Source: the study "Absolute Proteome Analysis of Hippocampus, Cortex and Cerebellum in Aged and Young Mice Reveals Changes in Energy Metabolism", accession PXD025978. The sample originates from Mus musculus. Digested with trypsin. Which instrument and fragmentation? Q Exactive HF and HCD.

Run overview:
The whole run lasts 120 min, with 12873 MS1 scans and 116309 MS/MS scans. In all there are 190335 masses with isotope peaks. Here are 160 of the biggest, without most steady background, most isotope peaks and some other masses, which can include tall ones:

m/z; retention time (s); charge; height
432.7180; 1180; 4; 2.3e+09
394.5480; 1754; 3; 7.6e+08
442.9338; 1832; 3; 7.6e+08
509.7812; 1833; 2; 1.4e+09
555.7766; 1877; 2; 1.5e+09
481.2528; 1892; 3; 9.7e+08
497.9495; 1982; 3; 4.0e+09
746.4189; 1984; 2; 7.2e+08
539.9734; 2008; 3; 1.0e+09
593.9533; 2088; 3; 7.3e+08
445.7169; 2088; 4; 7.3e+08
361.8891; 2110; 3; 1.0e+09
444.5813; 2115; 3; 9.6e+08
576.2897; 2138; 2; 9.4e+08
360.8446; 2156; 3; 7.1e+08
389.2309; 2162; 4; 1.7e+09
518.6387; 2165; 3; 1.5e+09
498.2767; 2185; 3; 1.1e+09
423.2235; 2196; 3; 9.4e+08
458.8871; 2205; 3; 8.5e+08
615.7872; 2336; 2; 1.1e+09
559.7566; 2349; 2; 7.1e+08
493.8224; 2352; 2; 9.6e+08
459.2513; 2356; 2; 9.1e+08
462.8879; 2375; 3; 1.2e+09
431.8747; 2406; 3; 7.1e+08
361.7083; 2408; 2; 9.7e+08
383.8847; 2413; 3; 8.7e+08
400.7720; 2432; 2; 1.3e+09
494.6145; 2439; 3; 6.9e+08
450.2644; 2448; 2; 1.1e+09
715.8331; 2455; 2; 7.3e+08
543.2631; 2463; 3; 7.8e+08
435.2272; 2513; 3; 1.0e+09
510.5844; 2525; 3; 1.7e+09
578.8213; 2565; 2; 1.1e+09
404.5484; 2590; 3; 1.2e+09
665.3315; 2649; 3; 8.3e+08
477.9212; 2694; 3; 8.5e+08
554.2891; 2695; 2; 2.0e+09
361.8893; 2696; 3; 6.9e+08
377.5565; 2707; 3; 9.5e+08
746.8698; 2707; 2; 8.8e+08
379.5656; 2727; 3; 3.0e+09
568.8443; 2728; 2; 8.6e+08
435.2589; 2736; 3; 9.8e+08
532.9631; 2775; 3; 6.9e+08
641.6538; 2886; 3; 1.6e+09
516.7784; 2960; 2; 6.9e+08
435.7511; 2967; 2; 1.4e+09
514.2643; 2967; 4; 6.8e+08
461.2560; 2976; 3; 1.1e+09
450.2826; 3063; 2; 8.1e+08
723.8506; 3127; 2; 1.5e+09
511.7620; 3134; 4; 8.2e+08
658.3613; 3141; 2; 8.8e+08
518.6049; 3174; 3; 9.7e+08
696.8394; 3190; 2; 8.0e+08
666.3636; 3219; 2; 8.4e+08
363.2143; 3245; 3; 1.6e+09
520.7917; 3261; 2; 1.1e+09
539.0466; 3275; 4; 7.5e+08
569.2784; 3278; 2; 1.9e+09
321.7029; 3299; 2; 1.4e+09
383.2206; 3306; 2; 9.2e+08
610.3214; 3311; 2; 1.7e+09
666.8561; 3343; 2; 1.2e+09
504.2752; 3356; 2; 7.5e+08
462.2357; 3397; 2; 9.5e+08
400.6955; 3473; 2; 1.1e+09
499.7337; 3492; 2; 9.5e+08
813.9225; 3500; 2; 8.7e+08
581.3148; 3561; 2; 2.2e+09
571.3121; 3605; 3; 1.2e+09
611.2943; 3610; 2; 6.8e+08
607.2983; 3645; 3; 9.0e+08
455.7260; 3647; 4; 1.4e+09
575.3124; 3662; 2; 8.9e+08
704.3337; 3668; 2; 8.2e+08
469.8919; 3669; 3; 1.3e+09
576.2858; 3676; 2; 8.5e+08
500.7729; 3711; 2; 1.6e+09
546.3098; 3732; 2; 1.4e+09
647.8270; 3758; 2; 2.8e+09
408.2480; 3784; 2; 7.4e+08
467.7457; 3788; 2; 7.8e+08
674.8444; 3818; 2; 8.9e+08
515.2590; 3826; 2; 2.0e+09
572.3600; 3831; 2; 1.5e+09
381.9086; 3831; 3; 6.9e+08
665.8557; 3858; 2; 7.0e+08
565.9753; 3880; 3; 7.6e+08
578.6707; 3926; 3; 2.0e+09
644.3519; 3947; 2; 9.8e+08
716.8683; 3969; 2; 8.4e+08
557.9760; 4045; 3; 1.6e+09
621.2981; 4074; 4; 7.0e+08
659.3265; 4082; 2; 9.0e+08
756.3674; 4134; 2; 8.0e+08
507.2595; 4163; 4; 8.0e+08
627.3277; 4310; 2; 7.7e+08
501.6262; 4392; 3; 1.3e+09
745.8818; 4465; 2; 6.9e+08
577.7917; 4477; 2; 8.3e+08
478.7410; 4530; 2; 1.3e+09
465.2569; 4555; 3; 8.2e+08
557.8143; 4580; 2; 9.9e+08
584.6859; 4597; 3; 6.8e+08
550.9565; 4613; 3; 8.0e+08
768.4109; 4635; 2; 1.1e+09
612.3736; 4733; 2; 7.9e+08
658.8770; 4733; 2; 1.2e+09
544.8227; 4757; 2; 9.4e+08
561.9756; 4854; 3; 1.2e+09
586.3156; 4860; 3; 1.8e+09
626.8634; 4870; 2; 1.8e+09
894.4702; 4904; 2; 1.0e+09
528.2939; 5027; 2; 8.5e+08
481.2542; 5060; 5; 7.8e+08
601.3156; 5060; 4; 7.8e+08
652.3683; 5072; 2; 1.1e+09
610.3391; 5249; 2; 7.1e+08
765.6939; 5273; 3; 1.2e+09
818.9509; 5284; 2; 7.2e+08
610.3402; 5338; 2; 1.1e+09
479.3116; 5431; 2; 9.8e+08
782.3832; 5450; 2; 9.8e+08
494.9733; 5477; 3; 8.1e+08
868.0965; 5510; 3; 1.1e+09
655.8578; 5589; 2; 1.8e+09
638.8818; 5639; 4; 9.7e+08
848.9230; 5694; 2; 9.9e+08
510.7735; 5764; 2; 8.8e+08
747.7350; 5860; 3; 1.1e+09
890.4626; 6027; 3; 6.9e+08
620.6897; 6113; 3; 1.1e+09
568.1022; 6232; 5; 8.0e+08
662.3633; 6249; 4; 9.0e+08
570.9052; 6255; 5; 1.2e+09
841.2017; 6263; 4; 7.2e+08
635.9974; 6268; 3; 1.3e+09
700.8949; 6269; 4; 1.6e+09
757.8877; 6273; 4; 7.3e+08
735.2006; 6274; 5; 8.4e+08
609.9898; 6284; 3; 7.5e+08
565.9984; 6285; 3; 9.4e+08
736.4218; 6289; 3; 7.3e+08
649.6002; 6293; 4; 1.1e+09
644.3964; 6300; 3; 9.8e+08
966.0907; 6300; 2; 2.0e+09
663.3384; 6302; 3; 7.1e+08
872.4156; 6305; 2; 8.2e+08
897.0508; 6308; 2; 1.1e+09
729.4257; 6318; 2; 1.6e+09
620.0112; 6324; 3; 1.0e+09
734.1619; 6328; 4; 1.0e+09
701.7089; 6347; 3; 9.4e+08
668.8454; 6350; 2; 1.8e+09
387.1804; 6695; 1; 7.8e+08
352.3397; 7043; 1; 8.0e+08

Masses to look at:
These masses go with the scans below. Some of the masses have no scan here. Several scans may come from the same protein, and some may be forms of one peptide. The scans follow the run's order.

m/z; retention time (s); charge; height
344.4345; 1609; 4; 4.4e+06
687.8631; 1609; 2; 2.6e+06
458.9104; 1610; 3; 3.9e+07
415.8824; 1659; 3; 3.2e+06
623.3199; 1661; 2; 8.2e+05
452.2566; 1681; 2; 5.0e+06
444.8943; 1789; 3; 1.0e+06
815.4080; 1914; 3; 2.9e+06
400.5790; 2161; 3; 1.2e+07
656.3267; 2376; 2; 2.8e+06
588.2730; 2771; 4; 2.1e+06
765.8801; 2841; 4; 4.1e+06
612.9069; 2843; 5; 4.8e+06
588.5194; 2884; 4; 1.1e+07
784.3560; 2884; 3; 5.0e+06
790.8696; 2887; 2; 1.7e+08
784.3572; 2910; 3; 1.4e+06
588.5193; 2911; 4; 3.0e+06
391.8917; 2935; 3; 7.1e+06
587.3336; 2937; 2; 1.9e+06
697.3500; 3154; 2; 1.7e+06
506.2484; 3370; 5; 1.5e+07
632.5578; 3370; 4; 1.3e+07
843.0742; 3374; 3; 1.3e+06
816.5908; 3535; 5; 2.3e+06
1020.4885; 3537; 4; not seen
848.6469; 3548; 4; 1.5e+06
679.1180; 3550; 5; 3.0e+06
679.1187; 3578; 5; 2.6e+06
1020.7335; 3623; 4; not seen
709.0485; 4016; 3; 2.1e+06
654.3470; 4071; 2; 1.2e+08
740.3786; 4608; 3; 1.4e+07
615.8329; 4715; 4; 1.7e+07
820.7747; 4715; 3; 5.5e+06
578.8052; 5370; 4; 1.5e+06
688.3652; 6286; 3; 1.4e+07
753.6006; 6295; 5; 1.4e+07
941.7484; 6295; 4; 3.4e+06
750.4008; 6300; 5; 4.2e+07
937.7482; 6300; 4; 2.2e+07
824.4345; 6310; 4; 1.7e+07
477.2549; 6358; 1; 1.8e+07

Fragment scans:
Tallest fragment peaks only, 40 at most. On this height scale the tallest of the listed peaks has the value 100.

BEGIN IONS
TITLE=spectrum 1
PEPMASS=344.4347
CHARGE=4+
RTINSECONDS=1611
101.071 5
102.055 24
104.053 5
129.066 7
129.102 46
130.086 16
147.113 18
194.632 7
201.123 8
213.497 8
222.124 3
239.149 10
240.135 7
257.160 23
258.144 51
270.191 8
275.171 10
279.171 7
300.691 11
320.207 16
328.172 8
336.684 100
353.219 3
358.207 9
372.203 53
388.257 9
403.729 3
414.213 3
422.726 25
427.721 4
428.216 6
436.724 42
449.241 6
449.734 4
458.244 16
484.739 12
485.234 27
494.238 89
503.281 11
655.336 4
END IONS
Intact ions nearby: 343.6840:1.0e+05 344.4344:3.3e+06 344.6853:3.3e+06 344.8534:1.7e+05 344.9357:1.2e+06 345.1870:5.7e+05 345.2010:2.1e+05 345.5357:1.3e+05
Assigned peaks: y1 at 147.11, y2 at 275.17, y3 at 388.26, y3++ at 194.63, y4 at 503.28, b2 at 270.19, b3++ at 201.12, b4++ at 279.17, b5++ at 336.68, b6++ at 372.20, b7++ at 436.72, b8++ at 494.24, y1-H2O at 129.10, y1-NH3 at 130.09, y2-H2O at 257.16, y2-NH3 at 258.14, b5-NH3 at 655.34, b5-NH3++ at 328.17, b7-H2O++ at 427.72, b8-H2O++ at 485.23, immonium Q at 101.07, immonium E at 102.06, immonium M at 104.05
Sequence: RLMRDAEDLQK - 99%
Source protein: Apolipoprotein E (Apoe, P08226)

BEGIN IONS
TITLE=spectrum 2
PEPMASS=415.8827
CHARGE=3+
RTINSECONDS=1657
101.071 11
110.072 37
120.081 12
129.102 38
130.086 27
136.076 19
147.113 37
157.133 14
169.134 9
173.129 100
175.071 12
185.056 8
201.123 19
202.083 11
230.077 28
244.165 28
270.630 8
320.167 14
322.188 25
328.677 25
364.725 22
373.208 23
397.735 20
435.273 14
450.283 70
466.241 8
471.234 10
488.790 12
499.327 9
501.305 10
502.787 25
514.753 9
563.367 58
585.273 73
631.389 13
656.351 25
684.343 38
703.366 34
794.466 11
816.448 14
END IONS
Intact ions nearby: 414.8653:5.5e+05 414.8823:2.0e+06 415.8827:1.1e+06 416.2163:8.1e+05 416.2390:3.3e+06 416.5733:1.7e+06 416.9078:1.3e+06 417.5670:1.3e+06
Assigned peaks: y1 at 147.11, y3 at 373.21, y4 at 501.31, y6 at 703.37, y7 at 816.45, y8++ at 466.24, b2 at 201.12, y1-H2O at 129.10, y1-NH3 at 130.09, y9-NH3++ at 514.75, a2 at 173.13
Sequence: SLNDISDKPEK - 99%
Source protein: Electrogenic sodium bicarbonate cotransporter 1 (Slc4a4, O88343)

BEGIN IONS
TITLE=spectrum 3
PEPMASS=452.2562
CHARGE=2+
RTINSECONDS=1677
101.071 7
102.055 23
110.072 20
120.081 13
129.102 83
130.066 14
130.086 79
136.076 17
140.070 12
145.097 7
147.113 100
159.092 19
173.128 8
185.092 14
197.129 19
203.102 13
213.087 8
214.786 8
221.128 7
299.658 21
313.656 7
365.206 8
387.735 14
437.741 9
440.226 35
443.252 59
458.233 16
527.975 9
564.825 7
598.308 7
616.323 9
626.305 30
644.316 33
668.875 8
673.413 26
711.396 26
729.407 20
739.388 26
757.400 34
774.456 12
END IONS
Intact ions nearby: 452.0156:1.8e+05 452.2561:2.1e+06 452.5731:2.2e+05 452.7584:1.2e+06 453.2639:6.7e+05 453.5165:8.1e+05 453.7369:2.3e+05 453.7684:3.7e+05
Assigned peaks: y1 at 147.11, y5 at 673.41, y6 at 774.46, y6++ at 387.74, b4 at 458.23, b5 at 644.32, b6 at 757.40, y1-H2O at 129.10, y1-NH3 at 130.09, b2-H2O at 213.09, b4-H2O at 440.23, b5-H2O at 626.31, b5-H2O++ at 313.66, b6-H2O at 739.39, a1 at 102.06, a2 at 203.10, a5 at 616.32, a6 at 729.41, prec-H2O++ at 443.25, immonium W at 159.09
Sequence: ETARWIK - 50%; alternatively ETARWLK - 50%
Leucine and isoleucine cannot be told apart here.
Source protein: Electrogenic sodium bicarbonate cotransporter 1 (Slc4a4, O88343) (or a close relative)

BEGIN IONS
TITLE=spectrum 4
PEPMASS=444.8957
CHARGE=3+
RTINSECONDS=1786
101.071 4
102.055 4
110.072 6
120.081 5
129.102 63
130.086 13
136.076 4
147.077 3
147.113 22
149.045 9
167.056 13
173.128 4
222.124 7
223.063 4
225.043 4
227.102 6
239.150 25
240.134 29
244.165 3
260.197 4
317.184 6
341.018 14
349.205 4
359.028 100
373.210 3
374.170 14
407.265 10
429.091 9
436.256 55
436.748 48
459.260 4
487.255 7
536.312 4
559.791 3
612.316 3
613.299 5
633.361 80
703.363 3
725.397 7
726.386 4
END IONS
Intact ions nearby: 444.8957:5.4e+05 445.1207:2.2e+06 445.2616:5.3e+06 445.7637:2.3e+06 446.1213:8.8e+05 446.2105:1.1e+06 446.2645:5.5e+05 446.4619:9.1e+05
Assigned peaks: y1 at 147.11, y3 at 373.21, y6 at 703.36, y1-H2O at 129.10, y1-NH3 at 130.09, a2 at 147.08, immonium E at 102.06
Sequence: SSLNDISDKPEK - 45%; alternatively something else - 55%
Source protein: Electrogenic sodium bicarbonate cotransporter 1 (Slc4a4, O88343), if the peptide is right

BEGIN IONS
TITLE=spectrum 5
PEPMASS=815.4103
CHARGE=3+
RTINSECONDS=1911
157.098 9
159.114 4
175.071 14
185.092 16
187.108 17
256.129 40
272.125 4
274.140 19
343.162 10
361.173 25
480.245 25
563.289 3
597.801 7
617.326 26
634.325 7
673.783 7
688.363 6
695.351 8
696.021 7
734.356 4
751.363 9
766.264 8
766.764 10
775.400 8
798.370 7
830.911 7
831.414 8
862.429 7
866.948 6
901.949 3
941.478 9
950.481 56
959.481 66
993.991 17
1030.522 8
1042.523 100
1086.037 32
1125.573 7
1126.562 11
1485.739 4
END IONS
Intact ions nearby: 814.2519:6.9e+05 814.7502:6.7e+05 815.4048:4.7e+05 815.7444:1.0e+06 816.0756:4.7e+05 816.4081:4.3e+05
Assigned peaks: y6 at 617.33, y7 at 688.36, y8 at 775.40, y9 at 862.43, y10 at 959.48, y10++ at 480.25, y11 at 1030.52, y17++ at 830.91, y19++ at 901.95, y20++ at 950.48, y21++ at 993.99, y22++ at 1042.52, y23++ at 1086.04, b2 at 175.07, b3 at 274.14, b4 at 361.17, b16 at 1485.74, y10-H2O at 941.48, y24-H2O++ at 1126.56, b3-H2O at 256.13, b4-H2O at 343.16, b16-H2O++ at 734.36, internal SP-CO at 157.10, internal SV-CO at 159.11, internal SP at 185.09, internal SV at 187.11, internal SPS at 272.13, y17++ 13C at 831.41
Sequence: SSVSPSPAAGRSTQTAPSSAPSTGQK - 99%
Source protein: Nuclear pore complex protein Nup214 (Nup214, Q80U93)

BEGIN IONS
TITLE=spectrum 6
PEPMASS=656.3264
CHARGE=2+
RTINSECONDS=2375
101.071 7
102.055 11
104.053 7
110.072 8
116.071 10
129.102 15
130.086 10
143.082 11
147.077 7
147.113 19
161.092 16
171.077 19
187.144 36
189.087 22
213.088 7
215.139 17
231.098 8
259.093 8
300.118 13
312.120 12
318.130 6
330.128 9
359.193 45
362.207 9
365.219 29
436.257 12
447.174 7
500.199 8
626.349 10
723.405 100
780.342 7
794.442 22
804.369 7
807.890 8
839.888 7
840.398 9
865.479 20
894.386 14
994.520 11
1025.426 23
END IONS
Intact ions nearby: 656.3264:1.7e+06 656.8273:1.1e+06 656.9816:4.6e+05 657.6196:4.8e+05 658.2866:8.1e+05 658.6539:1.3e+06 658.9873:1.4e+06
Assigned peaks: y1 at 147.11, y3 at 359.19, y6 at 626.35, y7 at 723.41, y7++ at 362.21, y8 at 794.44, y9 at 865.48, y10 at 994.52, b2 at 189.09, b3 at 318.13, b4 at 447.17, y1-H2O at 129.10, y1-NH3 at 130.09, b2-H2O at 171.08, b3-H2O at 300.12, b5-H2O at 500.20, a2 at 161.09, internal AA at 143.08, internal PD at 213.09, internal TE at 231.10, internal EE at 259.09, internal EEA-H2O at 312.12, internal EEA at 330.13, internal PPAV at 365.22, immonium E at 102.06
Sequence: STEEAAPPAVPDK - 99%
Source protein: Nuclear pore complex protein Nup214 (Nup214, Q80U93)

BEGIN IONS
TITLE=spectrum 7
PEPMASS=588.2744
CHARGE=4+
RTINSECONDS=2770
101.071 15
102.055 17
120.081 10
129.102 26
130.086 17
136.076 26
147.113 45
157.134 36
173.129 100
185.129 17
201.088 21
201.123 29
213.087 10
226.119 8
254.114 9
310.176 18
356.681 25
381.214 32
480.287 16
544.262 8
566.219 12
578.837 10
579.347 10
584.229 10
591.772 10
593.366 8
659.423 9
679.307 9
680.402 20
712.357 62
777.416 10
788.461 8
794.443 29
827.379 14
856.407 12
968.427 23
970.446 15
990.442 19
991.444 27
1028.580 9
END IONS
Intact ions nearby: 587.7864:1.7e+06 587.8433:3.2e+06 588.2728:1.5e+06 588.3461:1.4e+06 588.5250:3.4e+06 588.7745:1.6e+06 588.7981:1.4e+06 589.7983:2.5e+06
Assigned peaks: y4 at 544.26, y6 at 712.36, y6++ at 356.68, y8 at 856.41, y9 at 970.45, y11++ at 591.77, b2 at 201.12, a2 at 173.13, immonium F at 120.08
Sequence: TVSSASRMFSNPDNGSPAMTHR - 90%
Source protein: Electrogenic sodium bicarbonate cotransporter 1 (Slc4a4, O88343)

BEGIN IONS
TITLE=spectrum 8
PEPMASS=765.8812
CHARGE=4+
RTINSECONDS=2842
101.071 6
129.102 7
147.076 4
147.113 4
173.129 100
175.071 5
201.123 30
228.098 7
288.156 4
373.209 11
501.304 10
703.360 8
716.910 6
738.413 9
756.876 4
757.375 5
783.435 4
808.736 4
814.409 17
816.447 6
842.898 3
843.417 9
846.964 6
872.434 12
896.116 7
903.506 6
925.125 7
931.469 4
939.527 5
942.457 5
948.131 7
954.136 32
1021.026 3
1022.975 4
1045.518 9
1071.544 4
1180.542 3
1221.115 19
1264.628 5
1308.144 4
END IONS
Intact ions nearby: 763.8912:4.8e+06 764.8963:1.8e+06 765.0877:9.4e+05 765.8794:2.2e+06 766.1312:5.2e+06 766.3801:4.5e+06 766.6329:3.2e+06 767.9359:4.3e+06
Against scan 2, this peptide measures about 1814.87 Da heavier. Shared peaks include scan 2's y1, y3, y4, y6 and y7.
Assigned peaks: y1 at 147.11, y3 at 373.21, y4 at 501.30, y6 at 703.36, y7 at 816.45, y8 at 931.47, y9 at 1045.52, y18++ at 1021.03, y19++ at 1071.54, y22++ at 1221.12, y22+++ at 814.41, y23++ at 1264.63, y23+++ at 843.42, y24++ at 1308.14, y24+++ at 872.43, y25+++ at 896.12, y26+++ at 925.13, y27+++ at 954.14, b2 at 201.12, b3 at 288.16, y1-H2O at 129.10, a2 at 173.13, internal SS-CO at 147.08, internal SS at 175.07
Sequence: TVSSASSPAMTHRNLTSSSLNDISDKPEK - 99%
Source protein: a variant or close relative of Electrogenic sodium bicarbonate cotransporter 1 (Slc4a4, O88343)

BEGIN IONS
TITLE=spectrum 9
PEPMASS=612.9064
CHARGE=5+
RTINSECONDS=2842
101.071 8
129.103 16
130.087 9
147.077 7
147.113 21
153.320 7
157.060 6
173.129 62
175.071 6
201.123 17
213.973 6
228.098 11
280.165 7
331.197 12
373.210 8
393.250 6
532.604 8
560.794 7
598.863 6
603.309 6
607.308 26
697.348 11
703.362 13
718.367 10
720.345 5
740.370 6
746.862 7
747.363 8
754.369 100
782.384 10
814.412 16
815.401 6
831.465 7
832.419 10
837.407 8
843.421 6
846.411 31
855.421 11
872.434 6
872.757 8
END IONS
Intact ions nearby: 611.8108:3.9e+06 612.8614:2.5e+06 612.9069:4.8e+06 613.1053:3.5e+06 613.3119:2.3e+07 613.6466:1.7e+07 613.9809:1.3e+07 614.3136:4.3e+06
Same neutral mass as scan 8, in a different charge state and at about the same time. Shared peaks include that scan's b2, y1, y3, y6, y22+++, y23+++ and y24+++.
Assigned peaks: y1 at 147.11, y3 at 373.21, y6 at 703.36, y22+++ at 814.41, y23+++ at 843.42, y24+++ at 872.43, b2 at 201.12, y1-H2O at 129.10, y1-NH3 at 130.09, a2 at 173.13
Sequence: TVSSASSPAMTHRNLTSSSLNDISDKPEK - 90%
Source protein: a variant or close relative of Electrogenic sodium bicarbonate cotransporter 1 (Slc4a4, O88343)

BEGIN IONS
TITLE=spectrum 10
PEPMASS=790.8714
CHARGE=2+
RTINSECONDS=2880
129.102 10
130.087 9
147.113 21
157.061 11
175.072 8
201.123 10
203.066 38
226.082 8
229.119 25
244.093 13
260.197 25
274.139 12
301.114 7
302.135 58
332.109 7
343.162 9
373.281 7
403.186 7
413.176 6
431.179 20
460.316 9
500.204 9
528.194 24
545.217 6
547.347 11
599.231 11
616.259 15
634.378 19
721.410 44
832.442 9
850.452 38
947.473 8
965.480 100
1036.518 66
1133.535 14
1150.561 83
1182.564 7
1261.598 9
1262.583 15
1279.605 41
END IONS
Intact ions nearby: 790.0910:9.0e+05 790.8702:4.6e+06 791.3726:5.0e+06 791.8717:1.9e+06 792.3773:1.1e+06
Assigned peaks: y1 at 147.11, y2 at 260.20, y3 at 373.28, y4 at 460.32, y5 at 547.35, y6 at 634.38, y7 at 721.41, y8 at 850.45, y9 at 965.48, y10 at 1036.52, y11 at 1150.56, y12 at 1279.61, b2 at 203.07, b3 at 302.14, b4 at 431.18, b5 at 545.22, b6 at 616.26, y1-H2O at 129.10, y1-NH3 at 130.09, y8-H2O at 832.44, y9-H2O at 947.47, y11-NH3 at 1133.54, y12-H2O at 1261.60, y12-NH3 at 1262.58, b5-NH3 at 528.19, b6-NH3 at 599.23, a2 at 175.07, a3 at 274.14, a4 at 403.19, internal SI at 201.12, internal EN-H2O at 226.08, internal VE at 229.12, internal EN at 244.09, internal NAD at 301.11, internal DES at 332.11, internal VEN at 343.16
Sequence: SDVENADESSSSILK - 99%
Source protein: Electrogenic sodium bicarbonate cotransporter 1 (Slc4a4, O88343)

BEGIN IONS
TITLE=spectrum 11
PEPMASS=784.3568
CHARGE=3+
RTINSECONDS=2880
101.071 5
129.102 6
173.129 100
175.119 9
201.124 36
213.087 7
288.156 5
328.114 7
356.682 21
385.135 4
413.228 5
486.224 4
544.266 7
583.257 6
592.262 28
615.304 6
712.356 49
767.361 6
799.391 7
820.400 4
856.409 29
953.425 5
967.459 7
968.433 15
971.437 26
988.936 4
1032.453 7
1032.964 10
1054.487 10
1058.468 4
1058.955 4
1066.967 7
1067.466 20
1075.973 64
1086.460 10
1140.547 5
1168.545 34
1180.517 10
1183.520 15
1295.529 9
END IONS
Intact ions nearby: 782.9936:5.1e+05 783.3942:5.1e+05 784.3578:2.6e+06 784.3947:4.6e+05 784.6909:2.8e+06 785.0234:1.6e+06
Relative to scan 7, this peptide measures about 0.98 Da heavier. The peaks in common include scan 7's b2, y4, y6, y6++ and y8. Shifted by that mass, divided by the ion's charge: that scan's y9 to 971.44, y11++ to 592.26.
Assigned peaks: y1 at 175.12, y3 at 413.23, y4 at 544.27, y5 at 615.30, y6 at 712.36, y6++ at 356.68, y7 at 799.39, y8 at 856.41, y9 at 971.44, y9++ at 486.22, y10 at 1086.46, y11 at 1183.52, y11++ at 592.26, y17++ at 953.43, y18++ at 988.94, y19++ at 1032.45, y20++ at 1075.97, b2 at 201.12, b3 at 288.16, b8 at 820.40, b9 at 967.46, b10 at 1054.49, b11 at 1168.55, y11-H2O++ at 583.26, y20-H2O++ at 1066.97, y20-NH3++ at 1067.47, a2 at 173.13, a11 at 1140.55, internal PD at 213.09, internal PDN[+0.9840] at 328.11, internal PDN[+0.9840]G at 385.14
Sequence: TVSSASRMFSNPDN[+0.9840]GSPAMTHR - 99%
Source protein: Electrogenic sodium bicarbonate cotransporter 1 (Slc4a4, O88343)

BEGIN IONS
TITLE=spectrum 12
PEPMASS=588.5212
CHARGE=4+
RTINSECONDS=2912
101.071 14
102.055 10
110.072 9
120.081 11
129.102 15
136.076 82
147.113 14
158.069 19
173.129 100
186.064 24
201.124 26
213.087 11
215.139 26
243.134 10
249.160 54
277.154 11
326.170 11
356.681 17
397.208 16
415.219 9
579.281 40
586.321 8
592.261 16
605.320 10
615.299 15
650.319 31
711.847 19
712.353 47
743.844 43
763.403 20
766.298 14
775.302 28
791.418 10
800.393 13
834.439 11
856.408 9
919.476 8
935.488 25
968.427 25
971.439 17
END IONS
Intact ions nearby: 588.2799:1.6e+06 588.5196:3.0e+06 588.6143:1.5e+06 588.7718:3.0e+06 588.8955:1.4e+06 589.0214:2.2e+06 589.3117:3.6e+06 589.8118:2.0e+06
Same neutral mass as scan 11, in a different charge state. The peaks in common include scan 11's b2, y5, y6, y6++, y8, y9 and y11++.
Assigned peaks: y5 at 615.30, y6 at 712.35, y6++ at 356.68, y8 at 856.41, y9 at 971.44, y11++ at 592.26, b2 at 201.12, a2 at 173.13, immonium H at 110.07, immonium F at 120.08
Sequence: TVSSASRMFSNPDN[+0.9840]GSPAMTHR - 90%
Source protein: Electrogenic sodium bicarbonate cotransporter 1 (Slc4a4, O88343)

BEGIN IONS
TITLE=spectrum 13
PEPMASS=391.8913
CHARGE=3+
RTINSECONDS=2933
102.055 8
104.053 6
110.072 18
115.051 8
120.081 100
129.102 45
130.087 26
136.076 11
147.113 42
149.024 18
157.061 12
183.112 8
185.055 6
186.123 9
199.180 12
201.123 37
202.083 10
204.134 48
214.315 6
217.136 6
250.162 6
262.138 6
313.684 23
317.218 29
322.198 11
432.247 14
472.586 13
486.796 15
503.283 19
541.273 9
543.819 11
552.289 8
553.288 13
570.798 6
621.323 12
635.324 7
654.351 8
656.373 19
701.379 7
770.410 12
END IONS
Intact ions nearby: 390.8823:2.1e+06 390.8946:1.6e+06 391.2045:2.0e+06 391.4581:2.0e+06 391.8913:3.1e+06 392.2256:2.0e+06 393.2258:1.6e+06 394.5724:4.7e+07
Assigned peaks: y1 at 147.11, y2 at 204.13, y3 at 317.22, y4 at 432.25, y5 at 503.28, y9++ at 486.80, y10++ at 543.82, b2 at 202.08, y1-H2O at 129.10, y1-NH3 at 130.09, y2-H2O at 186.12, b2-NH3 at 185.06, b5-NH3 at 541.27
Sequence: SNLRSLADIGK - 99%
Source protein: Electrogenic sodium bicarbonate cotransporter 1 (Slc4a4, O88343)

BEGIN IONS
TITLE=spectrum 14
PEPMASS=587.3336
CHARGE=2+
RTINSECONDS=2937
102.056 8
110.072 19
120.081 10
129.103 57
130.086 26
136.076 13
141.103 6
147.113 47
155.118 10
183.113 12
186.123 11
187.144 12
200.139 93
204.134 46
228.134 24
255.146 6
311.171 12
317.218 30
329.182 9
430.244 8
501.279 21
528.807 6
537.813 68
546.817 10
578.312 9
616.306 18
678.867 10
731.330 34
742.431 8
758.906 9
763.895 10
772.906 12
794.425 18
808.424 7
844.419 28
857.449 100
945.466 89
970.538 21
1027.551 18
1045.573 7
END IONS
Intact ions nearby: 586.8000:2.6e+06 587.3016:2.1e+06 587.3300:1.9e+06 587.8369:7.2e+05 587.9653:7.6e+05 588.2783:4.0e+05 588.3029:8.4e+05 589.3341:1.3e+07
Same neutral mass as scan 13, at another charge and at about the same time. Shared peaks include that scan's y1, y2 and y3.
Assigned peaks: y1 at 147.11, y2 at 204.13, y3 at 317.22, b8 at 857.45, b9 at 970.54, b10 at 1027.55, y1-H2O at 129.10, y1-NH3 at 130.09, y2-H2O at 186.12
Sequence: SNLRSLADIGK - 90%
Source protein: Electrogenic sodium bicarbonate cotransporter 1 (Slc4a4, O88343)
Probable second peptide in the scan: NITLDDASAPR (2+, m/z 586.80): b2 at 228.13, b3 at 329.18, y4 at 430.24, y5 at 501.28, y6 at 616.31, y7 at 731.33, y8 at 844.42, y9 at 945.47

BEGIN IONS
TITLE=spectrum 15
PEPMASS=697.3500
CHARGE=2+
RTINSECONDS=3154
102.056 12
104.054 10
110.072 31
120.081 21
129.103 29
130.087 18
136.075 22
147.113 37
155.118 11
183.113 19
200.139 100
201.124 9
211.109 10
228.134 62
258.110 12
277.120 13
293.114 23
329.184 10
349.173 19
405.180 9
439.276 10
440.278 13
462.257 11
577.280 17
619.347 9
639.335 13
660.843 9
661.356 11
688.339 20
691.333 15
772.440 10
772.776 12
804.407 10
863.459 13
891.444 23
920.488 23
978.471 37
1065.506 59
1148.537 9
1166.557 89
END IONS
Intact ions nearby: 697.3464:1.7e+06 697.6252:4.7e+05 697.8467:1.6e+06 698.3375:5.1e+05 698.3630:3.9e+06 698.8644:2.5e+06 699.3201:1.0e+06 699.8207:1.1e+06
Assigned peaks: y1 at 147.11, y3 at 349.17, y4 at 462.26, y5 at 577.28, y6 at 691.33, y7 at 804.41, y8 at 891.44, y9 at 978.47, y10 at 1065.51, y11 at 1166.56, b2 at 228.13, b3 at 329.18, y1-H2O at 129.10, y1-NH3 at 130.09, y11-H2O at 1148.54, b2-NH3 at 211.11, a2 at 200.14, prec-H2O++ at 688.34, internal SL-H2O at 183.11, internal SL at 201.12
Sequence: NLTSSSLNDISDK - 90%
Source protein: Electrogenic sodium bicarbonate cotransporter 1 (Slc4a4, O88343)

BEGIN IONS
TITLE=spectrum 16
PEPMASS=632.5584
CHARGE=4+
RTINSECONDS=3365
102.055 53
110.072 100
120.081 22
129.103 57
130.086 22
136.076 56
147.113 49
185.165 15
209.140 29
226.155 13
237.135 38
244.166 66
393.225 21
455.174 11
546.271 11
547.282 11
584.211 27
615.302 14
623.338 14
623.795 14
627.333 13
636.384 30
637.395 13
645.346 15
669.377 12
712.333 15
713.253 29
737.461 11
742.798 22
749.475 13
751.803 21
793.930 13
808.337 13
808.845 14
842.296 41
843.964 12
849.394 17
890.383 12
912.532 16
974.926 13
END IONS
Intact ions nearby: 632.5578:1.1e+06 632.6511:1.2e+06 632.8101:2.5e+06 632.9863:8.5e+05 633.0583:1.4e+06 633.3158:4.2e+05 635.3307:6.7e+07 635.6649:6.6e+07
Assigned peaks: y1 at 147.11, y2 at 244.17, y6 at 636.38, y7 at 749.48, y8 at 912.53, y14++ at 793.93, b2 at 237.14, b4 at 455.17, b5 at 584.21, b6 at 713.25, b7 at 842.30, b13++ at 751.80, b14++ at 808.34, b17++ at 974.93, y1-H2O at 129.10, y1-NH3 at 130.09, y2-H2O at 226.16, b13-H2O++ at 742.80, a2 at 209.14, internal GVHV at 393.23, immonium E at 102.06, immonium H at 110.07, immonium Y at 136.08, b14++ 13C at 808.85
Sequence: HVCDEEEVEGHHTIYIGVHVPK - 99%
Source protein: Electrogenic sodium bicarbonate cotransporter 1 (Slc4a4, O88343)

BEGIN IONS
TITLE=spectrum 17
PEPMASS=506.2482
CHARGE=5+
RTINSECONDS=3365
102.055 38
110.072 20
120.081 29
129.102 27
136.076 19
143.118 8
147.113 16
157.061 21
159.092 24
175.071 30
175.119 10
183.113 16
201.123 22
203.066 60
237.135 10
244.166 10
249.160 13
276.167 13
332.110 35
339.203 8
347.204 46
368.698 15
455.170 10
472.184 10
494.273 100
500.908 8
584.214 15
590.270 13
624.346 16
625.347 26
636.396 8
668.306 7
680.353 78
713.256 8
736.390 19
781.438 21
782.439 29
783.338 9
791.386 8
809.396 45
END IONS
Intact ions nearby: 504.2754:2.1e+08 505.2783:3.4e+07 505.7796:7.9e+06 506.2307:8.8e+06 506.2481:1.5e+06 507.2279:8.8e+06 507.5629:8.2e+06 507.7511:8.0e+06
Same neutral mass as scan 16, in a different charge state and at about the same time. Recurring here: scan 16's b2, b4, b5, b6, y1 and y2.
Assigned peaks: y1 at 147.11, y2 at 244.17, b2 at 237.14, b4 at 455.17, b5 at 584.21, b6 at 713.26, y1-H2O at 129.10, immonium E at 102.06, immonium H at 110.07, immonium Y at 136.08
Sequence: HVCDEEEVEGHHTIYIGVHVPK - 90%
Source protein: Electrogenic sodium bicarbonate cotransporter 1 (Slc4a4, O88343)
Probable second peptide in the scan: SDEWFATR (2+, m/z 506.23): y1 at 175.12, b2 at 203.07, y2 at 276.17, b3 at 332.11, y3 at 347.20, y4 at 494.27, y5 at 680.35, y6 at 809.40

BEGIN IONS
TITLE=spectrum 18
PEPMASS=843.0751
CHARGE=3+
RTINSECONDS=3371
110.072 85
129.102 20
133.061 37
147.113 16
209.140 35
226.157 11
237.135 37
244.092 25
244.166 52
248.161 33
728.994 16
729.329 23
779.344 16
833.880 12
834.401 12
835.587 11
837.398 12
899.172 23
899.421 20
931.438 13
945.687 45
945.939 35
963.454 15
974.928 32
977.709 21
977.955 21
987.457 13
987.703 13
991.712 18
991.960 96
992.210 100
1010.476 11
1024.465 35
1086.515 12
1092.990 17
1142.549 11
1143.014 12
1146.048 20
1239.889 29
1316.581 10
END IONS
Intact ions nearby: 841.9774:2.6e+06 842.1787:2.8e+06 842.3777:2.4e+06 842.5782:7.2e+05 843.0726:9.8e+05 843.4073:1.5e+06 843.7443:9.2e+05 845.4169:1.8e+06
The same neutral mass as scan 16, at another charge and at about the same time. The peaks in common include scan 16's b2, b17++, y1 and y2.
Assigned peaks: y1 at 147.11, y2 at 244.17, y20++ at 1146.05, b2 at 237.14, b17++ at 974.93, b18++ at 1024.47, b19++ at 1092.99, y1-H2O at 129.10, y2-H2O at 226.16, a2 at 209.14, prec-NH3+++ at 837.40, immonium H at 110.07
Sequence: HVCDEEEVEGHHTIYIGVHVPK - 90%
Source protein: Electrogenic sodium bicarbonate cotransporter 1 (Slc4a4, O88343)

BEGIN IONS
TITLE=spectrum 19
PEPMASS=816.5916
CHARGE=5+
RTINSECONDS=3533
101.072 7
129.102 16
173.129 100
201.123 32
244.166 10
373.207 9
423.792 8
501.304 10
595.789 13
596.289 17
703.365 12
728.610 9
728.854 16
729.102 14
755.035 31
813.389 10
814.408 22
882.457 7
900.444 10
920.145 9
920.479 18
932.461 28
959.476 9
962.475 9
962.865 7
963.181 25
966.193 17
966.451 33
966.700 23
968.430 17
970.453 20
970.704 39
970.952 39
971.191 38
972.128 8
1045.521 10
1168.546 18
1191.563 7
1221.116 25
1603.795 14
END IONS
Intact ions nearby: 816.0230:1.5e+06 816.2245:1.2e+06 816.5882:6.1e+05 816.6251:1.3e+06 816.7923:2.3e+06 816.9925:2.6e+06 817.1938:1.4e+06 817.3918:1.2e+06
Against scan 2, the neutral mass is about 2833.30 Da heavier. Shared peaks include that scan's y3, y4 and y6.
Assigned peaks: y3 at 373.21, y4 at 501.30, y6 at 703.37, y9 at 1045.52, y22++ at 1221.12, y22+++ at 814.41, y25+++ at 900.44, b2 at 201.12, b11 at 1168.55, y1-H2O at 129.10, a2 at 173.13
Sequence: TVSSASRMFSNPDNGSPAMTHRNLTSSSLNDISDKPEK - 60%; alternatively something else - 40%
Source protein: Electrogenic sodium bicarbonate cotransporter 1 (Slc4a4, O88343), if the peptide is right

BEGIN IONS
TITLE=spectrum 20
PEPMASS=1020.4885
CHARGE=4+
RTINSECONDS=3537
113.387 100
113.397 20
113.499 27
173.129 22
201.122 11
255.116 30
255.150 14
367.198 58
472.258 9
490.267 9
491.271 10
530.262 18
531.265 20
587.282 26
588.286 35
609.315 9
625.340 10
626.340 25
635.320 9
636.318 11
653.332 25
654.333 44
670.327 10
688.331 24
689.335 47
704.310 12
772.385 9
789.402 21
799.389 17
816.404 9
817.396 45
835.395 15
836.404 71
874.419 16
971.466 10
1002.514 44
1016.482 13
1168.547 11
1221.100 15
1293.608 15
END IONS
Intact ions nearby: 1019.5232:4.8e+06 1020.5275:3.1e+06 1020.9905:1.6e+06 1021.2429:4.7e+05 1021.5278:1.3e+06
Assigned peaks: y17+++ at 635.32, y22++ at 1221.10, y36+++ at 1293.61, b2 at 201.12, b11 at 1168.55, a2 at 173.13
Sequence: TVSSASRMFSNPDNGSPAMTHRNLTSSSLNDISDKPEK - 60%; alternatively something else - 40%
Source protein: Electrogenic sodium bicarbonate cotransporter 1 (Slc4a4, O88343), if the peptide is right

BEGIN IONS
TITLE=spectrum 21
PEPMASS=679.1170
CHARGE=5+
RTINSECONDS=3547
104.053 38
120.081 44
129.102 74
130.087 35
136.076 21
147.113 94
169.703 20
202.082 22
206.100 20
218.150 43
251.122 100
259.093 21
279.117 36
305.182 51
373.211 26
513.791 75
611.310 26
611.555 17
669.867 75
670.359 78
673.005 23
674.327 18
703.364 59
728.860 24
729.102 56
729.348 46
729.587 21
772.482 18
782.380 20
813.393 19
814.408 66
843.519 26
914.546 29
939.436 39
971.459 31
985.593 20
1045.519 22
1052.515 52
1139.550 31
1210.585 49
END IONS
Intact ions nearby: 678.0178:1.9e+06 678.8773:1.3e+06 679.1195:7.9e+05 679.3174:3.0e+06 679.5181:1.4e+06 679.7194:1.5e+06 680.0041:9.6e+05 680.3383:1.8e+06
Assigned peaks: y1 at 147.11, y3 at 373.21, y6 at 703.36, y9 at 1045.52, y22+++ at 814.41, y27+++ at 971.46, b2 at 279.12, y1-H2O at 129.10, y1-NH3 at 130.09, a2 at 251.12, immonium M at 104.05, immonium F at 120.08
Sequence: MFSNPDN[+0.9840]GSPAMTHRNLTSSSLNDISDKPEK - 30%; alternatively MFSNPDNGSPAMTHRN[+0.9840]LTSSSLNDISDKPEK - 10%; alternatively MFSN[+0.9840]PDNGSPAMTHRNLTSSSLNDISDKPEK - 5%; alternatively something else - 55%
Localization is not certain.
Source protein: Electrogenic sodium bicarbonate cotransporter 1 (Slc4a4, O88343), if the peptide is right

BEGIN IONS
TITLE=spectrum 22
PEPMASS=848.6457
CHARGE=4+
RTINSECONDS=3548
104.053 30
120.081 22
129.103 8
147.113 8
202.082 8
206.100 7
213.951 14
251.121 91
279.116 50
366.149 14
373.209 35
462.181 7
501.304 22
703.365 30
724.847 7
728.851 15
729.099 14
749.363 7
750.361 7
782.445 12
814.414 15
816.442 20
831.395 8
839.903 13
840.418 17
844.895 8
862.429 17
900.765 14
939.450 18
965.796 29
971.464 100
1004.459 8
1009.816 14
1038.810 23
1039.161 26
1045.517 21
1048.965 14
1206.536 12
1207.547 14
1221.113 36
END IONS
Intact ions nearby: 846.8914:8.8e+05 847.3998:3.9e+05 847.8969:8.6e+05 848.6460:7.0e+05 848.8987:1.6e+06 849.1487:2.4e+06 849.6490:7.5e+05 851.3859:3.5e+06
Relative to scan 2, the neutral mass is about 2145.93 Da heavier. The peaks in common include scan 2's y1, y3, y4, y6 and y7.
Assigned peaks: y1 at 147.11, y3 at 373.21, y4 at 501.30, y6 at 703.37, y7 at 816.44, y9 at 1045.52, y22++ at 1221.11, y22+++ at 814.41, y24+++ at 862.43, y25+++ at 900.77, y27+++ at 971.46, b2 at 279.12, b3 at 366.15, y1-H2O at 129.10, b4-H2O at 462.18, a2 at 251.12, internal SN at 202.08, immonium M at 104.05, immonium F at 120.08
Sequence: MFSNPDN[+0.9840]GSPAMTHRNLTSSSLNDISDKPEK - 75%; alternatively something else - 25%
Source protein: Electrogenic sodium bicarbonate cotransporter 1 (Slc4a4, O88343), if the peptide is right

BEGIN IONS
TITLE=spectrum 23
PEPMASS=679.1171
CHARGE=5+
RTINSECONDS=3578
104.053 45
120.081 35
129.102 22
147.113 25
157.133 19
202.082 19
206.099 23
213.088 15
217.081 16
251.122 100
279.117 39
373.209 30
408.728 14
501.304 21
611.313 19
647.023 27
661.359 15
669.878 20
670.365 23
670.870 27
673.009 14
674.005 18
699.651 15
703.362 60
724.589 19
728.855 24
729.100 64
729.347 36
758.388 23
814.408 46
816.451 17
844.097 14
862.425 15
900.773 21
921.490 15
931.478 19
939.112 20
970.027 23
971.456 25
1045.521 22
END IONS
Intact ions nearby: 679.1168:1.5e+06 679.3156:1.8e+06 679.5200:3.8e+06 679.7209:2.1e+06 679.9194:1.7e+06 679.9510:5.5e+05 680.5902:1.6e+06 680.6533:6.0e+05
Relative to scan 2, the neutral mass is about 2145.92 Da heavier. Shared peaks include that scan's y1, y3, y4, y6 and y7.
Assigned peaks: y1 at 147.11, y3 at 373.21, y4 at 501.30, y6 at 703.36, y7 at 816.45, y7++ at 408.73, y8 at 931.48, y9 at 1045.52, y20+++ at 758.39, y22+++ at 814.41, y24+++ at 862.43, y25+++ at 900.77, y26+++ at 939.11, y27+++ at 971.46, b2 at 279.12, y1-H2O at 129.10, a2 at 251.12, internal SN at 202.08, internal PD at 213.09, immonium M at 104.05, immonium F at 120.08
Sequence: MFSNPDN[+0.9840]GSPAMTHRNLTSSSLNDISDKPEK - 55%; alternatively MFSNPDNGSPAMTHRN[+0.9840]LTSSSLNDISDKPEK - 15%; alternatively MFSN[+0.9840]PDNGSPAMTHRNLTSSSLNDISDKPEK - 10%; alternatively something else - 20%
Localization is not certain.
Source protein: Electrogenic sodium bicarbonate cotransporter 1 (Slc4a4, O88343), if the peptide is right

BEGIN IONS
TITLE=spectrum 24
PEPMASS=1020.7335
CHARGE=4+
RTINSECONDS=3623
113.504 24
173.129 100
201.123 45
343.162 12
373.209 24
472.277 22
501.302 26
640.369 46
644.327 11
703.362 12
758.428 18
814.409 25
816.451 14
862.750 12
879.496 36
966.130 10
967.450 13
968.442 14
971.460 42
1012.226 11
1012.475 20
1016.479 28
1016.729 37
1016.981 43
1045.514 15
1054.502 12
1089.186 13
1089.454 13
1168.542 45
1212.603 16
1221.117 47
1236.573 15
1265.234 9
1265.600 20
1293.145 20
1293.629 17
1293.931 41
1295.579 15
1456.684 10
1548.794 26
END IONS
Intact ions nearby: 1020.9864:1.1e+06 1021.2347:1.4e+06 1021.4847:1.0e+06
Against scan 12, the neutral mass is about 1728.85 Da heavier. The peaks in common include that scan's b2. Shifted by that mass, divided by the ion's charge: that scan's y6++ to 1221.12 (y22++ here), y11++ to 1456.68 (y27++ here).
Assigned peaks: y3 at 373.21, y4 at 501.30, y6 at 703.36, y7 at 816.45, y9 at 1045.51, y22++ at 1221.12, y22+++ at 814.41, y24++ at 1293.15, y27++ at 1456.68, y27+++ at 971.46, y36+++ at 1293.93, b2 at 201.12, b9 at 967.45, b10 at 1054.50, b11 at 1168.54, b12 at 1265.60, b29+++ at 1012.48, b35+++ at 1236.57, y22-NH3++ at 1212.60, a2 at 173.13, prec-NH3++++ at 1016.48, internal LND at 343.16, prec-NH3++++ 13C at 1016.73, prec-NH3++++ 13C2 at 1016.98
Sequence: TVSSASRMFSNPDN[+0.9840]GSPAMTHRNLTSSSLNDISDKPEK - 70%; alternatively TVSSASRMFSNPDNGSPAMTHRN[+0.9840]LTSSSLNDISDKPEK - 5%; alternatively something else - 25%
Localization is not certain.
Source protein: Electrogenic sodium bicarbonate cotransporter 1 (Slc4a4, O88343), if the peptide is right

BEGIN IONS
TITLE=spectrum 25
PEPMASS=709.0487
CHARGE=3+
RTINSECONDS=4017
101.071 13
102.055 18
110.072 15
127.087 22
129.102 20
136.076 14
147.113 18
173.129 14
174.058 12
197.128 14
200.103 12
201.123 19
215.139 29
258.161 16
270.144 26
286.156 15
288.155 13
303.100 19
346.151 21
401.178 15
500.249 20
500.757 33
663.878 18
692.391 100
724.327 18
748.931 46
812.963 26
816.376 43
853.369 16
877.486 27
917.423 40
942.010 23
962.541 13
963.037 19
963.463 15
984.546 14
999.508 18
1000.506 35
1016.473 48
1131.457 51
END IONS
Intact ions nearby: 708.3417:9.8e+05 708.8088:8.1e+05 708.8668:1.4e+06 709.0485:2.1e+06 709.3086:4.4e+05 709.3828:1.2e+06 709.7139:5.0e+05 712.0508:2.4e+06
Assigned peaks: y1 at 147.11, y12++ at 663.88, y13++ at 692.39, y14++ at 748.93, y15++ at 812.96, y16++ at 877.49, y17++ at 942.01, y1-H2O at 129.10, a1 at 102.06, a2 at 215.14, immonium Q at 101.07
Sequence: ELEEQLGPVAEETRARLGK - 90%
Source protein: Apolipoprotein E (Apoe, P08226)

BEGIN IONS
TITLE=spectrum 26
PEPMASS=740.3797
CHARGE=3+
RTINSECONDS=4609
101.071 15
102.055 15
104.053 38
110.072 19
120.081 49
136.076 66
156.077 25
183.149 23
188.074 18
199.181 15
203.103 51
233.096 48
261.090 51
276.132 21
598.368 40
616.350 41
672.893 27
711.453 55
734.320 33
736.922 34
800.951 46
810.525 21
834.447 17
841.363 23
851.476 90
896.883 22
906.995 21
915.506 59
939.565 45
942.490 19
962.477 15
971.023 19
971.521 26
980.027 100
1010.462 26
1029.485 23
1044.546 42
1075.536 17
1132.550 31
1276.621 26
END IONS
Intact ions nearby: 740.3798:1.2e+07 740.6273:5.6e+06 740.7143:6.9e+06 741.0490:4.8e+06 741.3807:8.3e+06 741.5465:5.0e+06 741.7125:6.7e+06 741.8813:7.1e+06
Assigned peaks: y7 at 834.45, y10++ at 616.35, y11++ at 672.89, y12++ at 736.92, y13++ at 800.95, y14++ at 851.48, y15++ at 915.51, y16++ at 980.03, y17++ at 1044.55, b2 at 261.09, y15-NH3++ at 907.00, y16-H2O++ at 971.02, y16-NH3++ at 971.52, a2 at 233.10, immonium Q at 101.07, immonium E at 102.06, immonium M at 104.05, immonium F at 120.08
Sequence: MEEQTQQIRLQAEIFQAR - 99%
Source protein: Apolipoprotein E (Apoe, P08226)

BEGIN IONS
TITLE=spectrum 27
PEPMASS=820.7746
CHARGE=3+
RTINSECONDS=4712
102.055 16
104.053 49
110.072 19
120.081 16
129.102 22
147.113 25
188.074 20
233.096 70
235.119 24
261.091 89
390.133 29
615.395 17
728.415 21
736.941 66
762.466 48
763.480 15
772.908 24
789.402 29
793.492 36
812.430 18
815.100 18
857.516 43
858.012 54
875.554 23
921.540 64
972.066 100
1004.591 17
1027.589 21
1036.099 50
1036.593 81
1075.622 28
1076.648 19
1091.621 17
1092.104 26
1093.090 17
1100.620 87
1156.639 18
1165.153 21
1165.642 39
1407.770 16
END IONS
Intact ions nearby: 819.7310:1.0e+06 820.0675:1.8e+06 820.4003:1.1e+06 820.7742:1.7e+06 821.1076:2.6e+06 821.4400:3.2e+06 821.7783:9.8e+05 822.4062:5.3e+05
Relative to scan 26, this peptide measures about 241.18 Da heavier. Recurring here: that scan's b2. Moved by the same mass, divided by the ion's charge: scan 26's y7 to 1075.62 (y9 here), y10++ to 736.94 (y12++ here), y11++ to 793.49 (y13++ here), y12++ to 857.52 (y14++ here), y13++ to 921.54 (y15++ here).
Assigned peaks: y1 at 147.11, y5 at 615.40, y6 at 762.47, y7 at 875.55, y8 at 1004.59, y9 at 1075.62, y12++ at 736.94, y13++ at 793.49, y14++ at 857.52, y15++ at 921.54, y16++ at 972.07, y17++ at 1036.10, y18++ at 1100.62, y19++ at 1165.15, b2 at 261.09, b3 at 390.13, y1-H2O at 129.10, y17-NH3++ at 1027.59, y18-H2O++ at 1091.62, y18-NH3++ at 1092.10, y19-NH3++ at 1156.64, a2 at 233.10, prec-NH3+++ at 815.10, immonium E at 102.06, immonium M at 104.05, immonium F at 120.08, y14++ 13C at 858.01, y17++ 13C at 1036.59
Sequence: MEEQTQQIRLQAEIFQARLK - 99%
Source protein: Apolipoprotein E (Apoe, P08226)

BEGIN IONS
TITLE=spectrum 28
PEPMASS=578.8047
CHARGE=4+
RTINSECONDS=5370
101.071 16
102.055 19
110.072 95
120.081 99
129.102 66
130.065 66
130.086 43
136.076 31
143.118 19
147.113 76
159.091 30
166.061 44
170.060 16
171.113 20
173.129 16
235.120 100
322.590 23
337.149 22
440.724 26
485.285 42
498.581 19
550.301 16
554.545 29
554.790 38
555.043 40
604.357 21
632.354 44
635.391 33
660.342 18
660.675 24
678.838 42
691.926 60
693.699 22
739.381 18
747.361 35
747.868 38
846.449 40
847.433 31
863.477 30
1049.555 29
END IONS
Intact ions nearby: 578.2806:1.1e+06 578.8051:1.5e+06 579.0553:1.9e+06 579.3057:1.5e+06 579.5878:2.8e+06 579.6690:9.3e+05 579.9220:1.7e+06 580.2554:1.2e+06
Assigned peaks: y1 at 147.11, y7++ at 440.72, y11++ at 678.84, y12++ at 747.36, y12+++ at 498.58, y14++ at 847.43, y17+++ at 660.34, y19++++ at 554.55, b2 at 235.12, y1-H2O at 129.10, y1-NH3 at 130.09, immonium E at 102.06, immonium H at 110.07, immonium F at 120.08, y17+++ 13C at 660.68, y12++ 13C at 747.87
Sequence: PHVATLSLHSLFELRTCMEK - 90%
Source protein: Electrogenic sodium bicarbonate cotransporter 1 (Slc4a4, O88343)

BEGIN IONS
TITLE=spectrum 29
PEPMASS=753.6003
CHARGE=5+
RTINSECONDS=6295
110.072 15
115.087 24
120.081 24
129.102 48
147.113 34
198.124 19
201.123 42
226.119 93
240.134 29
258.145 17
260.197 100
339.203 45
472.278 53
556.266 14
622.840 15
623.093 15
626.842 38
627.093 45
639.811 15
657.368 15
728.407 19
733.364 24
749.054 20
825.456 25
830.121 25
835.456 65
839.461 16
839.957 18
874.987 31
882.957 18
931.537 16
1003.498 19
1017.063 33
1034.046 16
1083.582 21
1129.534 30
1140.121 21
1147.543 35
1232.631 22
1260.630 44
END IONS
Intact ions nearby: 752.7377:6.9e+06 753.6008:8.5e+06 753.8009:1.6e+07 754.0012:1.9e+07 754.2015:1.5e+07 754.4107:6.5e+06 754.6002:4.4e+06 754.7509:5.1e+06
Assigned peaks: y1 at 147.11, y2 at 260.20, y4 at 472.28, y15++ at 839.46, y18++ at 1034.05, y19++ at 1083.58, y20++ at 1140.12, y22+++ at 835.46, b3 at 258.15, b11 at 1147.54, b12 at 1260.63, y1-H2O at 129.10, b3-H2O at 240.13, b11-H2O at 1129.53, a12 at 1232.63, internal PQ-CO at 198.12, internal SI at 201.12, internal PQ at 226.12, internal LPQ at 339.20, immonium H at 110.07, y15++ 13C at 839.96
Sequence: GSIMLDREASSLPQLVEM[+15.9949]IADHQIETGLLKPDLK - 90%
Source protein: Electrogenic sodium bicarbonate cotransporter 1 (Slc4a4, O88343)

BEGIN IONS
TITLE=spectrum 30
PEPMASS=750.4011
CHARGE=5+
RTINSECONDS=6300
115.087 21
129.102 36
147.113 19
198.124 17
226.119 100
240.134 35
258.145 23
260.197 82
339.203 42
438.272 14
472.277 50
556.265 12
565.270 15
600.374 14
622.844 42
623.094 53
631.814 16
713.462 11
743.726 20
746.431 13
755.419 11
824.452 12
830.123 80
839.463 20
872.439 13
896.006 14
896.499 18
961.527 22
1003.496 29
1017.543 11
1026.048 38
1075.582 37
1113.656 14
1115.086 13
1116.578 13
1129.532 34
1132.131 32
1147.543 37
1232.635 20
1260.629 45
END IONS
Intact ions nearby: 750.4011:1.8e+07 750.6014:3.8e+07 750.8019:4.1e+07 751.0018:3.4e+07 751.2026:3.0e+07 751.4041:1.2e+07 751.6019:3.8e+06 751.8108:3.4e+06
Compared with scan 29, the neutral mass is about 16.00 Da lighter. Recurring here: scan 29's b3, b11, b12, y1, y2, y4 and y15++. Moved by the same mass, divided by the ion's charge: scan 29's y18++ to 1026.05, y19++ to 1075.58, y20++ to 1132.13, y22+++ to 830.12.
Assigned peaks: y1 at 147.11, y2 at 260.20, y4 at 472.28, y5 at 600.37, y6 at 713.46, y10 at 1113.66, y13++ at 746.43, y15++ at 839.46, y16++ at 896.01, y17++ at 961.53, y18++ at 1026.05, y19++ at 1075.58, y20++ at 1132.13, y22+++ at 830.12, b3 at 258.15, b11 at 1147.54, b12 at 1260.63, y1-H2O at 129.10, y18-NH3++ at 1017.54, b3-H2O at 240.13, b11-H2O at 1129.53, b11-H2O++ at 565.27, a12 at 1232.64, internal PQ-CO at 198.12, internal PQ at 226.12, internal LPQ at 339.20, internal PQLV at 438.27
Sequence: GSIMLDREASSLPQLVEMIADHQIETGLLKPDLK - 90%
Source protein: Electrogenic sodium bicarbonate cotransporter 1 (Slc4a4, O88343)

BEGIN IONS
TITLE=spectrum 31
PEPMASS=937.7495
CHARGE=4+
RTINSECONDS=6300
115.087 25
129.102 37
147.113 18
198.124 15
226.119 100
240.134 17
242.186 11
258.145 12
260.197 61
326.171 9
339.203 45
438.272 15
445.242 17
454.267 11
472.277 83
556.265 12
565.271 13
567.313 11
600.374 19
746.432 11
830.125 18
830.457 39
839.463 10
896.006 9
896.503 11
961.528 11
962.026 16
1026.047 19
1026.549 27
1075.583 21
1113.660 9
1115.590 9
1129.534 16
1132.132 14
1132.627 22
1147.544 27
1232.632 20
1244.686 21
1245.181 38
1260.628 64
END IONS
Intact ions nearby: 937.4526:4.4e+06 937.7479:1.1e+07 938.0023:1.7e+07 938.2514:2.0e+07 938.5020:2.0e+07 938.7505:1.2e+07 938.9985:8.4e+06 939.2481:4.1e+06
Same neutral mass as scan 30, in a different charge state and at about the same time. Shared peaks include that scan's y13++, y15++, y16++, y17++, y18++, y19++, y20++ and y22+++.
Assigned peaks: y1 at 147.11, y2 at 260.20, y4 at 472.28, y5 at 600.37, y10 at 1113.66, y13++ at 746.43, y15++ at 839.46, y16++ at 896.01, y17++ at 961.53, y18++ at 1026.05, y19++ at 1075.58, y20++ at 1132.13, y22++ at 1244.69, y22+++ at 830.13, b3 at 258.15, b11 at 1147.54, b12 at 1260.63, y1-H2O at 129.10, y2-H2O at 242.19, y4-H2O at 454.27, y15-H2O++ at 830.46, b3-H2O at 240.13, b11-H2O at 1129.53, b11-H2O++ at 565.27, a12 at 1232.63, internal PQ-CO at 198.12, internal PQ at 226.12, internal PDL at 326.17, internal LPQ at 339.20, internal PQLV at 438.27, internal PQLVE at 567.31, y16++ 13C at 896.50, y17++ 13C at 962.03, y18++ 13C at 1026.55, y20++ 13C at 1132.63, y22++ 13C at 1245.18
Sequence: GSIMLDREASSLPQLVEMIADHQIETGLLKPDLK - 90%
Source protein: Electrogenic sodium bicarbonate cotransporter 1 (Slc4a4, O88343)

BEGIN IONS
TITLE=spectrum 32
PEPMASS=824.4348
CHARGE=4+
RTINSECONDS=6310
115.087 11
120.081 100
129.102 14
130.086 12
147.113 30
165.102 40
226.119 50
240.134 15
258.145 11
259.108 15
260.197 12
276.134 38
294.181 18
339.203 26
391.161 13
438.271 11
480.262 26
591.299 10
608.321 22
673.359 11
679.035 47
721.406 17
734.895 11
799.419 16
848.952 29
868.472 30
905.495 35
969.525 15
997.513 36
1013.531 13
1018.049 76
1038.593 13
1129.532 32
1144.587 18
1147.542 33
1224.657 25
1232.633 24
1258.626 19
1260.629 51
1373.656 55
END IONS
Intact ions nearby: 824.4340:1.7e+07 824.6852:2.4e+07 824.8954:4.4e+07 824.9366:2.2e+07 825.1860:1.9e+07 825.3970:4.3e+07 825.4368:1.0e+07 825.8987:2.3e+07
Against scan 31, this peptide measures about 453.26 Da lighter. Recurring here: scan 31's b3, b11, b12, y1 and y2. Moved by the same mass, divided by the ion's charge: scan 31's y17++ to 734.90 (y13++ here), y18++ to 799.42 (y14++ here), y19++ to 848.95 (y15++ here), y20++ to 905.50 (y16++ here), y22++ to 1018.05 (y18++ here).
Assigned peaks: y1 at 147.11, y2 at 260.20, y9 at 1038.59, y11 at 1224.66, y13++ at 734.90, y14++ at 799.42, y15++ at 848.95, y16++ at 905.50, y17++ at 969.53, y18++ at 1018.05, y18+++ at 679.04, b3 at 258.15, b11 at 1147.54, b12 at 1260.63, y1-H2O at 129.10, y1-NH3 at 130.09, b3-H2O at 240.13, b11-H2O at 1129.53, a12 at 1232.63, internal PQ at 226.12, internal LPQ at 339.20, internal PQLV at 438.27
Sequence: GSIMLDREASSLPQLVEMIADHQIETGLLK - 90%
Source protein: Electrogenic sodium bicarbonate cotransporter 1 (Slc4a4, O88343)

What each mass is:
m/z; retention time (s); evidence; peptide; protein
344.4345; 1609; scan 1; RLMRDAEDLQK; Apoe
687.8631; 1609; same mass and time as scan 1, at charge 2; RLMRDAEDLQK; Apoe
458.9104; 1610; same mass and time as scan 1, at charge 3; RLMRDAEDLQK; Apoe
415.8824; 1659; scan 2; SLNDISDKPEK; Slc4a4
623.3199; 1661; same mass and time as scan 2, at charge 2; SLNDISDKPEK; Slc4a4
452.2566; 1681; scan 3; ETARWIK (I or L uncertain); Slc4a4 (or a close relative)
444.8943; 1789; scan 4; SSLNDISDKPEK (only a guess); Slc4a4, if the peptide is right
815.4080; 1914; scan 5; SSVSPSPAAGRSTQTAPSSAPSTGQK; Nup214
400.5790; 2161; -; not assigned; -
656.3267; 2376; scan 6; STEEAAPPAVPDK; Nup214
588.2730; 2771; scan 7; TVSSASRMFSNPDNGSPAMTHR; Slc4a4
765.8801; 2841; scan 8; TVSSASSPAMTHRNLTSSSLNDISDKPEK; a variant or close relative of Slc4a4
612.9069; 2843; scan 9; TVSSASSPAMTHRNLTSSSLNDISDKPEK; a variant or close relative of Slc4a4
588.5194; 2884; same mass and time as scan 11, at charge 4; TVSSASRMFSNPDN[+0.9840]GSPAMTHR; Slc4a4
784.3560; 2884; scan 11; TVSSASRMFSNPDN[+0.9840]GSPAMTHR; Slc4a4
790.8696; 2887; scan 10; SDVENADESSSSILK; Slc4a4
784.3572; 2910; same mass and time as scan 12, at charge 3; TVSSASRMFSNPDN[+0.9840]GSPAMTHR; Slc4a4
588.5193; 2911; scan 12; TVSSASRMFSNPDN[+0.9840]GSPAMTHR; Slc4a4
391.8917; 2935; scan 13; SNLRSLADIGK; Slc4a4
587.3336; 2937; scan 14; SNLRSLADIGK; Slc4a4
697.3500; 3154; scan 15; NLTSSSLNDISDK; Slc4a4
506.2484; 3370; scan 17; HVCDEEEVEGHHTIYIGVHVPK; Slc4a4
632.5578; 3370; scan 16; HVCDEEEVEGHHTIYIGVHVPK; Slc4a4
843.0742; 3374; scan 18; HVCDEEEVEGHHTIYIGVHVPK; Slc4a4
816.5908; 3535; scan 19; TVSSASRMFSNPDNGSPAMTHRNLTSSSLNDISDKPEK (uncertain); Slc4a4, if the peptide is right
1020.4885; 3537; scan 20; TVSSASRMFSNPDNGSPAMTHRNLTSSSLNDISDKPEK (uncertain); Slc4a4, if the peptide is right
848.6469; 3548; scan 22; MFSNPDN[+0.9840]GSPAMTHRNLTSSSLNDISDKPEK (uncertain); Slc4a4, if the peptide is right
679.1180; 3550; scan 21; MFSNPDN[+0.9840]GSPAMTHRNLTSSSLNDISDKPEK (only a guess); Slc4a4, if the peptide is right
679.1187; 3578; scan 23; MFSNPDN[+0.9840]GSPAMTHRNLTSSSLNDISDKPEK (uncertain); Slc4a4, if the peptide is right
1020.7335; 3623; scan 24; TVSSASRMFSNPDN[+0.9840]GSPAMTHRNLTSSSLNDISDKPEK (uncertain); Slc4a4, if the peptide is right
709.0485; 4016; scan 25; ELEEQLGPVAEETRARLGK; Apoe
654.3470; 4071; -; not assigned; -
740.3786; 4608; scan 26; MEEQTQQIRLQAEIFQAR; Apoe
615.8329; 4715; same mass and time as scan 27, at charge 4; MEEQTQQIRLQAEIFQARLK; Apoe
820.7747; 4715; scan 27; MEEQTQQIRLQAEIFQARLK; Apoe
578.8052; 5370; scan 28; PHVATLSLHSLFELRTCMEK; Slc4a4
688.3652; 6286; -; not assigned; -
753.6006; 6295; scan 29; GSIMLDREASSLPQLVEM[+15.9949]IADHQIETGLLKPDLK; Slc4a4
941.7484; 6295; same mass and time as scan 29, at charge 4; GSIMLDREASSLPQLVEM[+15.9949]IADHQIETGLLKPDLK; Slc4a4
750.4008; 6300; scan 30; GSIMLDREASSLPQLVEMIADHQIETGLLKPDLK; Slc4a4
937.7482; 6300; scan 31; GSIMLDREASSLPQLVEMIADHQIETGLLKPDLK; Slc4a4
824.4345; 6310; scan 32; GSIMLDREASSLPQLVEMIADHQIETGLLK; Slc4a4
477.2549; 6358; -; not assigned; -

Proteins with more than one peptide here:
- Scans 1, 25, 26 and 27: 4 peptides of Apolipoprotein E (Apoe, P08226). These scans cover residues 87-105, 157-167 and 253-272 of its 311 residues.
- Scans 2, 3, 7, 8, 9, 10, 11, 12, 13, 14, 15, 16, 17, 18, 28, 29, 30, 31 and 32: 11 peptides of Electrogenic sodium bicarbonate cotransporter 1 (Slc4a4, O88343) or of its close relatives. Scans 4, 19, 20, 21, 22, 23 and 24 may belong here too.
- Scans 5 and 6: 2 peptides of Nuclear pore complex protein Nup214 (Nup214, Q80U93). These scans cover residues 634-659 and 1505-1517 of its 2085 residues.